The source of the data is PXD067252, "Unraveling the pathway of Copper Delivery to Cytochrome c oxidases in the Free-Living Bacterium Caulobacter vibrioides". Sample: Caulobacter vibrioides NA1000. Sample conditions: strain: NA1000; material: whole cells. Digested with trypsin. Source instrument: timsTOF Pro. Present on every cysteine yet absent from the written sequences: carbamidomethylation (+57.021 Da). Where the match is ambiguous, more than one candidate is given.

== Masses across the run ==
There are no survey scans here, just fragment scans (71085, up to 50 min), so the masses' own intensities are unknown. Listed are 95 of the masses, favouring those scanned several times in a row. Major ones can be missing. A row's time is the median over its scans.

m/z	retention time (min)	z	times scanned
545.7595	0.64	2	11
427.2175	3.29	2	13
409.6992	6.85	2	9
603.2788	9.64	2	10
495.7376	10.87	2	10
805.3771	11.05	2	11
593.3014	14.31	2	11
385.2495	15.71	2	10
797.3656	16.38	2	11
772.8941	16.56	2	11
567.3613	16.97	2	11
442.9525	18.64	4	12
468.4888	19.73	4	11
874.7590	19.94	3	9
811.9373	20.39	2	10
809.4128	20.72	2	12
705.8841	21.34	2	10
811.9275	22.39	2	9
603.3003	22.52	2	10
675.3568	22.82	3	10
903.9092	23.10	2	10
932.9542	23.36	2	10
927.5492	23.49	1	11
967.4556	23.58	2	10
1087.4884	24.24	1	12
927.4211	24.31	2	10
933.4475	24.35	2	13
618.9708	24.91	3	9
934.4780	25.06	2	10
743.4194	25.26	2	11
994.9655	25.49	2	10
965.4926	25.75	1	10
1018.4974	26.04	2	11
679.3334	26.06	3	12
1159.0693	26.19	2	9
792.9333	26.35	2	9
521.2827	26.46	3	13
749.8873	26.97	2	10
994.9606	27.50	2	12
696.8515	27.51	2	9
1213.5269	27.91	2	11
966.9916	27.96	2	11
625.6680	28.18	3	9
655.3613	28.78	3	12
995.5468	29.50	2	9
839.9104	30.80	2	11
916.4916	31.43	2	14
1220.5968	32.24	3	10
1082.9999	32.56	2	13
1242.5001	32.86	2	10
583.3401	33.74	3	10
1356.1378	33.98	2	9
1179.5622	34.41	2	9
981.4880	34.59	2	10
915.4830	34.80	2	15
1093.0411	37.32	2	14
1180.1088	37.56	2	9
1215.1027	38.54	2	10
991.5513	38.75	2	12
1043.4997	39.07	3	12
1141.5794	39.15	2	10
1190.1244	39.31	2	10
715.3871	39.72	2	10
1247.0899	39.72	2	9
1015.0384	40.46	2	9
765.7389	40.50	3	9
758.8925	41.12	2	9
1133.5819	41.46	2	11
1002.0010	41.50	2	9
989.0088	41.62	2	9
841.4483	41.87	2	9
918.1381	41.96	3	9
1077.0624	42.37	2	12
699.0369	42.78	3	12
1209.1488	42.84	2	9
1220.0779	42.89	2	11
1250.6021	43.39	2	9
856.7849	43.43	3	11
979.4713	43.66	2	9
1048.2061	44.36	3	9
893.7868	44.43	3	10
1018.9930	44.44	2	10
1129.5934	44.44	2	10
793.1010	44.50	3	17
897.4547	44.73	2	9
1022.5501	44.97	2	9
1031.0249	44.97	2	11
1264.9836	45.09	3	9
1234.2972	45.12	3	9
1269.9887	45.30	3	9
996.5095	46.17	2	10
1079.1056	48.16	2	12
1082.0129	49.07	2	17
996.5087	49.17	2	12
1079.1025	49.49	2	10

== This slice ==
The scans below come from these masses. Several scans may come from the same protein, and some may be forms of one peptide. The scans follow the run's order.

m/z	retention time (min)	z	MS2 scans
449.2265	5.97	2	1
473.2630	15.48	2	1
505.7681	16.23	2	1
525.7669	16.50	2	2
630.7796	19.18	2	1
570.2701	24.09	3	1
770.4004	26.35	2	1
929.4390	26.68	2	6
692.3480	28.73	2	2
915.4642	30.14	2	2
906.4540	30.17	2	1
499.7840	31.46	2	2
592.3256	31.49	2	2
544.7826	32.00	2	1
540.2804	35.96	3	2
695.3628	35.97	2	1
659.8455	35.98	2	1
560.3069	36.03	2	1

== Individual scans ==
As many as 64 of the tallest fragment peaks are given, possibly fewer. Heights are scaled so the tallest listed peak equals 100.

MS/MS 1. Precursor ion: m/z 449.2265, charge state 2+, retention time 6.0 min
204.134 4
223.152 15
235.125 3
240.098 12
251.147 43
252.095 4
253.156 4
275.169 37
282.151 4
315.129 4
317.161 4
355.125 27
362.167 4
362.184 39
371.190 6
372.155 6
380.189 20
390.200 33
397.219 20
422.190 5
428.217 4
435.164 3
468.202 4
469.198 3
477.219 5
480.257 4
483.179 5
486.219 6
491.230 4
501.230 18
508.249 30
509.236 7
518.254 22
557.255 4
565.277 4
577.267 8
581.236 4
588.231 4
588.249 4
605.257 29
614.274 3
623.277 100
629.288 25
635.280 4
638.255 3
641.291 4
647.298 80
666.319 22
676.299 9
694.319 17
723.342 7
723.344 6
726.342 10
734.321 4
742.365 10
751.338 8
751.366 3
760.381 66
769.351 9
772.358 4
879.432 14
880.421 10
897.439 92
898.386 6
Matches:
1. HLEQDAGK | 99%
Fragment ions: y2 = 204.134 | y3 = 275.169 | y4 = 390.200 | y5 = 518.254 | y6 = 647.298 | y7 = 760.381 | b2 = 251.147 | b3 = 380.189 | b4 = 508.249 | b5 = 623.277 | b6 = 694.319 | b7 = 751.338 | y5-NH3 = 501.230 | y6-H2O = 629.288 | y7-H2O = 742.365 | b3-H2O = 362.184 | b4-NH3 = 491.230 | b5-H2O = 605.257 | b6-H2O = 676.299 | b7-NH3 = 734.321 | a2 = 223.152 | a4 = 480.257 | a6 = 666.319 | a7 = 723.342 | prec = 897.439 | internal QDA = 315.129 | internal LEQ = 371.190 | internal LEQD = 486.219

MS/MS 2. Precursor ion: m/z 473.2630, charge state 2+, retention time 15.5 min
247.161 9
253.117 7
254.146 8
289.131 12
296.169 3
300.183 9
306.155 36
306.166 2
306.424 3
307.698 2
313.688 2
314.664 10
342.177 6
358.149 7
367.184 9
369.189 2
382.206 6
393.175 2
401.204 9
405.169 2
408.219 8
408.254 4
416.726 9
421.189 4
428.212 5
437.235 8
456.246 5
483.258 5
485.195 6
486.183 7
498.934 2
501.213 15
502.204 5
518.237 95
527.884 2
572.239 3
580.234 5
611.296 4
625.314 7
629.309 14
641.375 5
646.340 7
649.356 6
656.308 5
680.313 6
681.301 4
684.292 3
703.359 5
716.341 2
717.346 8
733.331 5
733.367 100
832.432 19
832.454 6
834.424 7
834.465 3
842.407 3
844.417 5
Matches:
1. IVSKPDMR | 99%
Fragment ions: y2 = 306.155 | y3 = 421.189 | y4 = 518.237 | y5 = 646.340 | y6 = 733.367 | y6++ = 367.184 | y7 = 832.432 | y7++ = 416.726 | y2-NH3 = 289.131 | y4-NH3 = 501.213 | y5-NH3 = 629.309 | y5-H2O++ = 314.664 | y6-NH3 = 716.341 | internal SKPD = 428.212

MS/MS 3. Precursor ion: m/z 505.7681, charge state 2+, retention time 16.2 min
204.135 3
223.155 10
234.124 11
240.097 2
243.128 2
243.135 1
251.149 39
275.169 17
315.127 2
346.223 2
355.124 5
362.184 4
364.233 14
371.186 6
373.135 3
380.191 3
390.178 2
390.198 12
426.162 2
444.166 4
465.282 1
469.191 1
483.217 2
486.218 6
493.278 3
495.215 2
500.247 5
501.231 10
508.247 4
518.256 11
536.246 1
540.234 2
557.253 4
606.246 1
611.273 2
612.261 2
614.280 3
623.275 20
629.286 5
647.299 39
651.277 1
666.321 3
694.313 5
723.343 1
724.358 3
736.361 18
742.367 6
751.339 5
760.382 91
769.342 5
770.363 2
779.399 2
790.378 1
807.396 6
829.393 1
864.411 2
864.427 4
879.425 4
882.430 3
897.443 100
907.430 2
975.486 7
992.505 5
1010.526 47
Against scan 1, this peptide measures about 113.08 Da heavier. Shared peaks include that scan's y2, y3, y4, y5, y6 and y7. Moved by the same mass: that scan's b2 to 364.233 (b3 here), b3 to 493.278 (b4 here), b5 to 736.361 (b6 here), b6 to 807.396 (b7 here), b7 to 864.427 (b8 here).
Matches:
1. LHLEQDAGK | 99%
Fragment ions: y2 = 204.135 | y3 = 275.169 | y4 = 390.198 | y5 = 518.256 | y6 = 647.299 | y7 = 760.382 | y8 = 897.443 | b2 = 251.149 | b3 = 364.233 | b4 = 493.278 | b6 = 736.361 | b7 = 807.396 | b8 = 864.427 | y5-H2O = 500.247 | y5-NH3 = 501.231 | y6-H2O = 629.286 | y7-H2O = 742.367 | y8-H2O = 879.425 | b3-H2O = 346.223 | b7-NH3 = 790.378 | a2 = 223.155 | a4 = 465.282 | a7 = 779.399 | prec = 1010.526 | internal LE = 243.135 | internal QDA = 315.127 | internal EQD-H2O = 355.124 | internal HLE-H2O = 362.184 | internal EQD = 373.135 | internal HLE = 380.191 | internal LEQD = 486.218 | internal HLEQ = 508.247

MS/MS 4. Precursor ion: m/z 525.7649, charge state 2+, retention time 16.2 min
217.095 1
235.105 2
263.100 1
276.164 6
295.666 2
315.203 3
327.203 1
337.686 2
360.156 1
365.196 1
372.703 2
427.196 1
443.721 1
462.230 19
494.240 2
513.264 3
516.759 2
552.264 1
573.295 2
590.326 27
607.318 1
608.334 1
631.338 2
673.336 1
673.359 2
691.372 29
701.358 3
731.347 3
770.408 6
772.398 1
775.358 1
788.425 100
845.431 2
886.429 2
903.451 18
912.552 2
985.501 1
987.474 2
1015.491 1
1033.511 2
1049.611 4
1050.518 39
Matches:
1. FDPTKGETR | 99%
Fragment ions: y2 = 276.164 | y4 = 462.230 | y5 = 590.326 | y5++ = 295.666 | y6 = 691.372 | y7 = 788.425 | y8 = 903.451 | b2 = 263.100 | b3 = 360.156 | b7 = 775.358 | y5-NH3 = 573.295 | y6-H2O = 673.359 | y7-H2O = 770.408 | y8-NH3 = 886.429 | y8-NH3++ = 443.721 | a2 = 235.105 | prec-H2O++ = 516.759 | prec = 1050.518 | internal PTK = 327.203 | internal PTKGE = 513.264

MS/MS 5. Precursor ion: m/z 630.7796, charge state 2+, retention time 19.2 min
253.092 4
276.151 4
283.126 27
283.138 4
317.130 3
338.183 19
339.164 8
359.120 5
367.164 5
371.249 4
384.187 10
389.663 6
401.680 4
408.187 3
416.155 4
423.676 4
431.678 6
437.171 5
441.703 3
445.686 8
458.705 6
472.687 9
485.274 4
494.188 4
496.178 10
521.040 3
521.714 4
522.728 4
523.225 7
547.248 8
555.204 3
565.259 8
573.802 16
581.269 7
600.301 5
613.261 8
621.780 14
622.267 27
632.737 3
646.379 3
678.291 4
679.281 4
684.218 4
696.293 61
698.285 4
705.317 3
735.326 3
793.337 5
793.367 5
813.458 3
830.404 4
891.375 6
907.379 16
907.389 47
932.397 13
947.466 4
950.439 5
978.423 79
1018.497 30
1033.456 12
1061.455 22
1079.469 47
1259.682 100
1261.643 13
Matches:
1. SLHDQDPNATY | 99%
Fragment ions: y2 = 283.126 | y5 = 565.259 | b3 = 338.183 | b5 = 581.269 | b6 = 696.293 | b7 = 793.337 | b8 = 907.389 | b9 = 978.423 | b10 = 1079.469 | y5-H2O = 547.248 | y9-H2O++ = 521.714 | b6-H2O = 678.291 | b6-NH3 = 679.281 | b8-NH3++ = 445.686 | b10-H2O = 1061.455 | prec-H2O++ = 621.780 | prec-NH3++ = 622.267 | internal HD = 253.092 | internal PNA = 283.138 | internal DQD = 359.120 | internal PNAT = 384.187 | internal HDQD = 496.178

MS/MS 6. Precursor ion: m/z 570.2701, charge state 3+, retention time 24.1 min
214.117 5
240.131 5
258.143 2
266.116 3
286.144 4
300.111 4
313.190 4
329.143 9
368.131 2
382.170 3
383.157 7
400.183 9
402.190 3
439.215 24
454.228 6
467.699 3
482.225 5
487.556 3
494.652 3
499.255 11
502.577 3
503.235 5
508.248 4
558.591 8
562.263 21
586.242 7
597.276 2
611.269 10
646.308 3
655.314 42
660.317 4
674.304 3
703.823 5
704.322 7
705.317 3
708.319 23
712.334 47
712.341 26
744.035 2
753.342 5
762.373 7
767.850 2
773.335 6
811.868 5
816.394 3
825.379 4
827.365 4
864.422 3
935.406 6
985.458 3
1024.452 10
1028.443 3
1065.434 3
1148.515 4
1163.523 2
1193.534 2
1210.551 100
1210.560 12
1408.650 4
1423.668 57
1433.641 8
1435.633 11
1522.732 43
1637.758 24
Matches:
1. ADVNVSVCRPGDYEK | 99%
Fragment ions: y3 = 439.215 | y5 = 611.269 | y6 = 708.319 | y7 = 864.422 | y8 = 1024.452 | y9++ = 562.263 | y10 = 1210.551 | y11++ = 655.314 | y12 = 1423.668 | y12++ = 712.334 | y13 = 1522.732 | y13+++ = 508.248 | y14 = 1637.758 | b4 = 400.183 | b5 = 499.255 | b13 = 1433.641 | y10-NH3 = 1193.534 | y11-H2O++ = 646.308 | y12-NH3++ = 703.823 | b4-H2O = 382.170 | b4-NH3 = 383.157 | b5-NH3 = 482.225 | b8-H2O = 827.365 | b14-NH3++ = 773.335 | a3 = 258.143 | internal VN = 214.117 | internal VNV = 313.190 | internal DVN = 329.143 | y12-NH3++ iso1 = 704.322

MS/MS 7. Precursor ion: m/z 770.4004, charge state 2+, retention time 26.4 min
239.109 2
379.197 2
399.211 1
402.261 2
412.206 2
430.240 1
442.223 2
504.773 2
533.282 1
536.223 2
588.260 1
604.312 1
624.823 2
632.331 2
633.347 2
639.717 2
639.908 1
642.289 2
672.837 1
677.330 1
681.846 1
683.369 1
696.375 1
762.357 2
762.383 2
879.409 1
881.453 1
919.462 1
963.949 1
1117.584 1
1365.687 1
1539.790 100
Matches:
1. YIQQAIEYEARR | 90%
Fragment ions: y3 = 402.261 | y6++ = 412.206 | y10++ = 632.331 | b4 = 533.282 | b5 = 604.312 | b11 = 1365.687 | y5-NH3 = 677.330 | y7-NH3 = 919.462 | y9-H2O = 1117.584

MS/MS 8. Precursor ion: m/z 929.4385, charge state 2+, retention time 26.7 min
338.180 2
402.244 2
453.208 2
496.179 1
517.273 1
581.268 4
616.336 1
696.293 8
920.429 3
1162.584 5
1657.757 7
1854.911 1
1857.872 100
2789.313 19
Against scan 5, the neutral mass is about 597.32 Da heavier. The peaks in common include scan 5's b3, b5 and b6. Moved by the same mass: that scan's y5 to 1162.584 (y10 here).
Matches:
1. SLHDQDPNATYVDLNR | 99%
Fragment ions: y3 = 402.244 | y4 = 517.273 | y5 = 616.336 | y10 = 1162.584 | y14 = 1657.757 | b3 = 338.180 | b4 = 453.208 | b5 = 581.268 | b6 = 696.293 | prec-H2O++ = 920.429 | prec = 1857.872 | internal HDQD = 496.179

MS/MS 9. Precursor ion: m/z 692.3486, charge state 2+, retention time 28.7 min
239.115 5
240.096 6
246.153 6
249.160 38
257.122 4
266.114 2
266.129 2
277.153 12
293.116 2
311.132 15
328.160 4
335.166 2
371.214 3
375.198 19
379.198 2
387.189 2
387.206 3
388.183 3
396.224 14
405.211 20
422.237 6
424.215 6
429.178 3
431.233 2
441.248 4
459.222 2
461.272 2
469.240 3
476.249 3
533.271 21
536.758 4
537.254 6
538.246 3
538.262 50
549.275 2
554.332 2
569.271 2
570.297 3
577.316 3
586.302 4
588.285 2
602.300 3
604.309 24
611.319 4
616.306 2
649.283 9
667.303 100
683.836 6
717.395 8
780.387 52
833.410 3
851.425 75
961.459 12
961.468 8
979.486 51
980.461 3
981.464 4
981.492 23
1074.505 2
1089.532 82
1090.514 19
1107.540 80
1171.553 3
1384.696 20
Relative to scan 7, the neutral mass is about 156.10 Da lighter. Shared peaks include scan 7's b4 and b5. Shifted by that mass: scan 7's y3 to 246.153 (y2 here).
Matches:
1. YIQQAIEYEAR | 99%
Fragment ions: y2 = 246.153 | y3 = 375.198 | y4 = 538.262 | y5 = 667.303 | y6 = 780.387 | y7 = 851.425 | y8 = 979.486 | y9 = 1107.540 | b2 = 277.153 | b3 = 405.211 | b4 = 533.271 | b5 = 604.309 | b6 = 717.395 | y7-H2O = 833.410 | y8-H2O = 961.468 | y9-H2O = 1089.532 | y9-NH3 = 1090.514 | y10-NH3++ = 602.300 | b3-H2O = 387.206 | b3-NH3 = 388.183 | b5-H2O = 586.302 | a2 = 249.160 | prec-NH3++ = 683.836 | internal QQ = 257.122 | internal QQA = 328.160 | internal IQQA = 441.248

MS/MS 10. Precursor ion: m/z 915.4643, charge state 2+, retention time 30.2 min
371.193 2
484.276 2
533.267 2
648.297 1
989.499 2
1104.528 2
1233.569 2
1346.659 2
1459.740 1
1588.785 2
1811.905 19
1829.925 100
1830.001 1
Matches:
1. QIEILEDGGKVDQETR | 90%
Fragment ions: y4 = 533.267 | y5 = 648.297 | y9 = 989.499 | y10 = 1104.528 | y11 = 1233.569 | y12 = 1346.659 | y13 = 1459.740 | y14 = 1588.785 | b3 = 371.193 | b4 = 484.276 | prec = 1829.925

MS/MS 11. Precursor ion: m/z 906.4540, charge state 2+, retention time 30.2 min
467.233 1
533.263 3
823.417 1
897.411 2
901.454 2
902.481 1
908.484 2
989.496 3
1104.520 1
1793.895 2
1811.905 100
Matches:
1. QIE[Dehydrated]ILEDGGKVDQETR | 20%
2. QIEILE[Dehydrated]DGGKVDQETR | 15%
Too few site-determining ions to place the modification firmly.
Fragment ions (first sequence): y4 = 533.263 | y9 = 989.496 | y10 = 1104.520 | b7 = 823.417 | prec = 1811.905

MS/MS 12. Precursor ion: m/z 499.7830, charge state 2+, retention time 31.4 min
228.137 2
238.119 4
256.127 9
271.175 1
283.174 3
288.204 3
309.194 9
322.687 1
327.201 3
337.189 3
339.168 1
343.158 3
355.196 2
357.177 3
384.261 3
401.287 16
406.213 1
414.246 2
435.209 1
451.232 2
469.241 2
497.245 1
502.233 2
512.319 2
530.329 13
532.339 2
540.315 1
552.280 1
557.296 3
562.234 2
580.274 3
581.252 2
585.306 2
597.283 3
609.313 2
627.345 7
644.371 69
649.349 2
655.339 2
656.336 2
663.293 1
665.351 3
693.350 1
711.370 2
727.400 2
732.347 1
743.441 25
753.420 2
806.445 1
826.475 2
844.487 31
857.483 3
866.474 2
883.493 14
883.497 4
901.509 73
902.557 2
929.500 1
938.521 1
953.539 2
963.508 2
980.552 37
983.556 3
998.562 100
Matches:
1. PGTVNELLR | 99%
Fragment ions: y2 = 288.204 | y3 = 401.287 | y4 = 530.329 | y5 = 644.371 | y5++ = 322.687 | y6 = 743.441 | y7 = 844.487 | y8 = 901.509 | b3 = 256.127 | b4 = 355.196 | b5 = 469.241 | b7 = 711.370 | y2-NH3 = 271.175 | y3-NH3 = 384.261 | y4-H2O = 512.319 | y5-NH3 = 627.345 | y7-H2O = 826.475 | y8-H2O = 883.497 | b3-H2O = 238.119 | b4-H2O = 337.189 | b5-H2O = 451.232 | b6-H2O = 580.274 | b6-NH3 = 581.252 | b7-H2O = 693.350 | b8-H2O = 806.445 | a3 = 228.137 | a4 = 327.201 | prec = 998.562 | internal NEL-H2O = 339.168 | internal VNE = 343.158 | internal NEL = 357.177

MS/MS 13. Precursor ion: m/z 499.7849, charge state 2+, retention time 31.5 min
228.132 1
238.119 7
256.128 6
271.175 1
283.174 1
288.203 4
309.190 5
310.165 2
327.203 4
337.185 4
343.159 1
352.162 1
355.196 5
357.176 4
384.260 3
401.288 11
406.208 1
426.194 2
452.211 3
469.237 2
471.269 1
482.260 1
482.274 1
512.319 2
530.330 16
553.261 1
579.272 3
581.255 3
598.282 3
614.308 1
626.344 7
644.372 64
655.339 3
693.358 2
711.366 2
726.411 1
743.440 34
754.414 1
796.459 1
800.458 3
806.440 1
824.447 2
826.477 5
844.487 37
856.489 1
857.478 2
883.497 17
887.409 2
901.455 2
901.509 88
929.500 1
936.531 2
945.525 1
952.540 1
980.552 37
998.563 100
The same precursor as scan 12 and at about the same time. The peaks in common include that scan's b7, y2, y3, y4, y5, y6, y7 and y8.
Matches:
1. PGTVNELLR | 99%
Fragment ions: y2 = 288.203 | y3 = 401.288 | y4 = 530.330 | y5 = 644.372 | y6 = 743.440 | y7 = 844.487 | y8 = 901.509 | b3 = 256.128 | b4 = 355.196 | b5 = 469.237 | b6 = 598.282 | b7 = 711.366 | b8 = 824.447 | y2-NH3 = 271.175 | y3-NH3 = 384.260 | y4-H2O = 512.319 | y6-NH3 = 726.411 | y7-H2O = 826.477 | y8-H2O = 883.497 | b3-H2O = 238.119 | b4-H2O = 337.185 | b5-NH3 = 452.211 | b6-NH3 = 581.255 | b7-H2O = 693.358 | b8-H2O = 806.440 | a3 = 228.132 | a4 = 327.203 | a8 = 796.459 | prec = 998.563 | internal VNE = 343.159 | internal NEL = 357.176

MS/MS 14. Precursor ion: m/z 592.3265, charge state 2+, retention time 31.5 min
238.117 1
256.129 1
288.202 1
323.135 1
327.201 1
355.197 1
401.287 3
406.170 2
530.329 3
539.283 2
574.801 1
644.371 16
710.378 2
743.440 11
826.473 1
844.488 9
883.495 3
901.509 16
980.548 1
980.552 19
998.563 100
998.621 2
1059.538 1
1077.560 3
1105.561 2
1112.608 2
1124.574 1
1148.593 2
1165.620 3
Against scan 13, this peptide measures about 185.08 Da heavier. Recurring here: scan 13's y2, y3, y4, y5, y6, y7 and y8.
Matches:
1. ANPGTVNELLR | 99%
Fragment ions: y2 = 288.202 | y3 = 401.287 | y4 = 530.329 | y5 = 644.371 | y6 = 743.440 | y7 = 844.488 | y8 = 901.509 | y9 = 998.563 | y10 = 1112.608 | y7-H2O = 826.473 | y8-H2O = 883.495 | y9-H2O = 980.552 | b4-NH3 = 323.135 | internal PGT-H2O = 238.117 | internal PGT = 256.129 | internal PGTV = 355.197

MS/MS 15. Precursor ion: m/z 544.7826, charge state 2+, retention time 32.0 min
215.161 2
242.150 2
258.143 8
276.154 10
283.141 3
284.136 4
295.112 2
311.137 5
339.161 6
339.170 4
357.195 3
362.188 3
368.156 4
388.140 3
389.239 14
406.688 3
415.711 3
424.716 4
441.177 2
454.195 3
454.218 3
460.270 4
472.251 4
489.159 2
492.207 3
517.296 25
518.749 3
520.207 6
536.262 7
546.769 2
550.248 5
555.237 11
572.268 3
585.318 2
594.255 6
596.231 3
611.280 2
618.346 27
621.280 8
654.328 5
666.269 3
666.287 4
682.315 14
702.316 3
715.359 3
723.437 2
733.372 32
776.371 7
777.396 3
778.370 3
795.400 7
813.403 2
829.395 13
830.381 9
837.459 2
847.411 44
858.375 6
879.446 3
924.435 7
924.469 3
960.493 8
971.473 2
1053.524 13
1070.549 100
Matches:
1. QINDTGAIEK | 99%
Fragment ions: y2 = 276.154 | y3 = 389.239 | y4 = 460.270 | y5 = 517.296 | y6 = 618.346 | y7 = 733.372 | y8 = 847.411 | y9 = 960.493 | b2 = 242.150 | b5 = 572.268 | b8 = 813.403 | y2-H2O = 258.143 | y7-H2O = 715.359 | y8-H2O = 829.395 | y8-NH3 = 830.381 | b3-NH3 = 339.170 | b4-NH3 = 454.195 | b5-NH3 = 555.237 | b6-H2O = 611.280 | b7-H2O = 682.315 | b8-H2O = 795.400 | b9-H2O = 924.435 | prec-NH3++ = 536.262

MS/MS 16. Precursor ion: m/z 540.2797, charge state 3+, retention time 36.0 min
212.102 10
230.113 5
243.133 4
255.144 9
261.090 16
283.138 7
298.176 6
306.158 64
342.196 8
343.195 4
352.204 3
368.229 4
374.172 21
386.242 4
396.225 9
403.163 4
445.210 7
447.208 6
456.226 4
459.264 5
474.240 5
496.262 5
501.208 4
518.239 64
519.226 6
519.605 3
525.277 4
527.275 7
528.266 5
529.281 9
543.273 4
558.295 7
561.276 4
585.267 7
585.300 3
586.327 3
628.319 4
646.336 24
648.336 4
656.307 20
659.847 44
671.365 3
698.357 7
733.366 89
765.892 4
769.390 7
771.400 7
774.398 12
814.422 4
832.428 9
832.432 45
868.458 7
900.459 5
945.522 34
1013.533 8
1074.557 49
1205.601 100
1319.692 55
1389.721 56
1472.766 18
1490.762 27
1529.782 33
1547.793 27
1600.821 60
Relative to scan 2, this peptide measures about 673.31 Da heavier. Shared peaks include scan 2's y2, y4, y5, y6 and y7.
Matches:
1. AGTALMEIVSKPDMR | 99%
Fragment ions: y2 = 306.158 | y4 = 518.239 | y5 = 646.336 | y6 = 733.366 | y7 = 832.432 | y8 = 945.522 | y9 = 1074.557 | y10 = 1205.601 | y11++ = 659.847 | y12 = 1389.721 | y13 = 1490.762 | y14 = 1547.793 | y14++ = 774.398 | b3 = 230.113 | y4-NH3 = 501.208 | y5-H2O = 628.319 | y7-H2O = 814.422 | y13-H2O = 1472.766 | y14-H2O = 1529.782 | y14-NH3++ = 765.892 | b3-H2O = 212.102 | b4-H2O = 283.138 | b5-H2O = 396.225 | b7-H2O = 656.307 | b8-H2O = 769.390 | b9-H2O = 868.458 | b13-H2O++ = 648.336 | internal EI = 243.133 | internal ME = 261.090 | internal GTAL = 343.195 | internal LME = 374.172 | internal ALME = 445.210

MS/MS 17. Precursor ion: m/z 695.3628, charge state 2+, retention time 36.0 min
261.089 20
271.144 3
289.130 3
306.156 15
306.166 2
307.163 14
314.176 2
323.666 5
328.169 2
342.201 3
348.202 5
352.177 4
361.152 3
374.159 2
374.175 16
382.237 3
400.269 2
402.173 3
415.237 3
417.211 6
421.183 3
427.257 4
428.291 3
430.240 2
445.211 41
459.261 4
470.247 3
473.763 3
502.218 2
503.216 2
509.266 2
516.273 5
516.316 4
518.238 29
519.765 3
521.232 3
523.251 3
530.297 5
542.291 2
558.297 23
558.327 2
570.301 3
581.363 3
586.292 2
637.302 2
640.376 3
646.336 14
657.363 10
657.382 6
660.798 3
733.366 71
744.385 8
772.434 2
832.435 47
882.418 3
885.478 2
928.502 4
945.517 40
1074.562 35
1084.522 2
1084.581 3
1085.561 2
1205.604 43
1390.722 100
Compared with scan 16, the neutral mass is about 229.11 Da lighter. The peaks in common include that scan's y2, y4, y5, y6, y7, y8, y9 and y10.
Matches:
1. ALMEIVSKPDMR | 99%
Fragment ions: y2 = 306.156 | y3 = 421.183 | y4 = 518.238 | y5 = 646.336 | y6 = 733.366 | y7 = 832.435 | y8 = 945.517 | y9 = 1074.562 | y10 = 1205.604 | b4 = 445.211 | b5 = 558.297 | b6 = 657.363 | b7 = 744.385 | b10 = 1084.581 | y2-NH3 = 289.130 | y8-NH3 = 928.502 | a5 = 530.297 | internal ME = 261.089 | internal EIV = 342.201 | internal LME = 374.175

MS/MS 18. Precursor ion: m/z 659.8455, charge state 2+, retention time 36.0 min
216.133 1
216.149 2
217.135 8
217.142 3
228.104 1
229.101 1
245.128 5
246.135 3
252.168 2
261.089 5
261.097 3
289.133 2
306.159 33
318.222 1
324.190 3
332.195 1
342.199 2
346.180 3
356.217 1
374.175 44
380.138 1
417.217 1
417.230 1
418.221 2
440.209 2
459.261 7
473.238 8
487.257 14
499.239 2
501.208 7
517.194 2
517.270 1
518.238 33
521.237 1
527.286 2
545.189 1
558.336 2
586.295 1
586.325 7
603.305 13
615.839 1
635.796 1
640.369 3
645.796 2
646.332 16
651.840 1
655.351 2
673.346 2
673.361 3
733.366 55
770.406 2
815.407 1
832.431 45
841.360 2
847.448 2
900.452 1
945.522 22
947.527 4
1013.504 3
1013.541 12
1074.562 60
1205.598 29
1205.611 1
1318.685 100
Compared with scan 17, the neutral mass is about 71.03 Da lighter. Recurring here: scan 17's y2, y4, y5, y6, y7, y8, y9 and y10. Moved by the same mass: scan 17's b4 to 374.175 (b3 here), b5 to 487.257 (b4 here), b6 to 586.325 (b5 here), b7 to 673.361 (b6 here), b10 to 1013.541 (b9 here).
Matches:
1. LMEIVSKPDMR | 99%
Fragment ions: y2 = 306.159 | y4 = 518.238 | y5 = 646.332 | y6 = 733.366 | y7 = 832.431 | y8 = 945.522 | y9 = 1074.562 | y10 = 1205.598 | y10++ = 603.305 | b2 = 245.128 | b3 = 374.175 | b4 = 487.257 | b5 = 586.325 | b6 = 673.361 | b9 = 1013.541 | y2-NH3 = 289.133 | y4-NH3 = 501.208 | y7-NH3 = 815.407 | b6-H2O = 655.351 | a2 = 217.135 | a3 = 346.180 | a4 = 459.261 | prec = 1318.685 | internal SK = 216.133 | internal ME = 261.089 | internal EIV-H2O = 324.190 | internal EIV = 342.199 | internal MEIV = 473.238

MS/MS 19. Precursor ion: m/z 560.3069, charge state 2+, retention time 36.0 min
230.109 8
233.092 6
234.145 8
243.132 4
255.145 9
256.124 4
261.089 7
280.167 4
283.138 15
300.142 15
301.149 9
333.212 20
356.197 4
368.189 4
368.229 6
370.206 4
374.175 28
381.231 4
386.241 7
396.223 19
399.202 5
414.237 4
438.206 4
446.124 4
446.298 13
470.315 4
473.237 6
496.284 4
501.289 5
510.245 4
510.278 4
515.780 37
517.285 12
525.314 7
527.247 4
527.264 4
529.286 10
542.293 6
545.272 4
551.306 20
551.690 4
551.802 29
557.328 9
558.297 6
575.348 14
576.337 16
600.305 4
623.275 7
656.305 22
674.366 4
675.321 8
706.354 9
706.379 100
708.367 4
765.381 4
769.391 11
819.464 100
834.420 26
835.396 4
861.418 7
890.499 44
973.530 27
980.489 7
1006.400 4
Against scan 16, this peptide measures about 499.22 Da lighter. Moved by the same mass: scan 16's y6 to 234.145 (y2 here), y7 to 333.212 (y3 here), y8 to 446.298 (y4 here), y9 to 575.348 (y5 here), y10 to 706.379 (y6 here).
Matches:
1. AGTALMEIVSK | 99%
Fragment ions: y2 = 234.145 | y3 = 333.212 | y4 = 446.298 | y5 = 575.348 | y6 = 706.379 | y7 = 819.464 | y8 = 890.499 | y9++ = 496.284 | b4 = 301.149 | b5 = 414.237 | b6 = 545.272 | y5-H2O = 557.328 | y9-H2O = 973.530 | y10-H2O++ = 515.780 | b4-H2O = 283.138 | b5-H2O = 396.223 | b6-H2O = 527.264 | b7-H2O = 656.305 | b8-H2O = 769.391 | a5 = 386.241 | prec-H2O++ = 551.306 | prec-NH3++ = 551.802 | internal EI = 243.132 | internal ME = 261.089 | internal LME = 374.175

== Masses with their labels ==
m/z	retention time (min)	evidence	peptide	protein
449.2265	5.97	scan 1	HLEQDAGK	gatB
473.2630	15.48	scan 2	IVSKPDMR	gatB
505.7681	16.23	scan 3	LHLEQDAGK	gatB
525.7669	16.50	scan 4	FDPTKGETR	gatB
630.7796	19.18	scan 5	SLHDQDPNATY	gatB
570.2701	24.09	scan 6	ADVNVSVCRPGDYEK	gatB
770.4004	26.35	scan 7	YIQQAIEYEARR	gatB
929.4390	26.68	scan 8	SLHDQDPNATYVDLNR	gatB
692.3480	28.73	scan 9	YIQQAIEYEAR	gatB
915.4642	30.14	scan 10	QIEILEDGGKVDQETR	gatB
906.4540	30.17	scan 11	QIE[Dehydrated]ILEDGGKVDQETR (only a guess)	gatB, if the peptide is right
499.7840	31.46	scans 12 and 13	PGTVNELLR	gatB
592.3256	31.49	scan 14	ANPGTVNELLR	gatB
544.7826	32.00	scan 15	QINDTGAIEK	gatB
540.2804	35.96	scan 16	AGTALMEIVSKPDMR	gatB
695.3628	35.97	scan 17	ALMEIVSKPDMR	gatB
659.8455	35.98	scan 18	LMEIVSKPDMR	gatB
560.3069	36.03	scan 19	AGTALMEIVSK	gatB

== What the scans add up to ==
- Scans 1, 2, 3, 4, 5, 6, 7, 8, 9, 10, 12, 13, 14, 15, 16, 17, 18 and 19: 17 peptides of Aspartyl/glutamyl-tRNA(Asn/Gln) amidotransferase subunit B (gatB, Q9A5L1). These scans cover residues 134-173, 206-220, 244-271, 273-281, 435-444 and 482-492 of its 498 residues. Scan 11 may belong here too.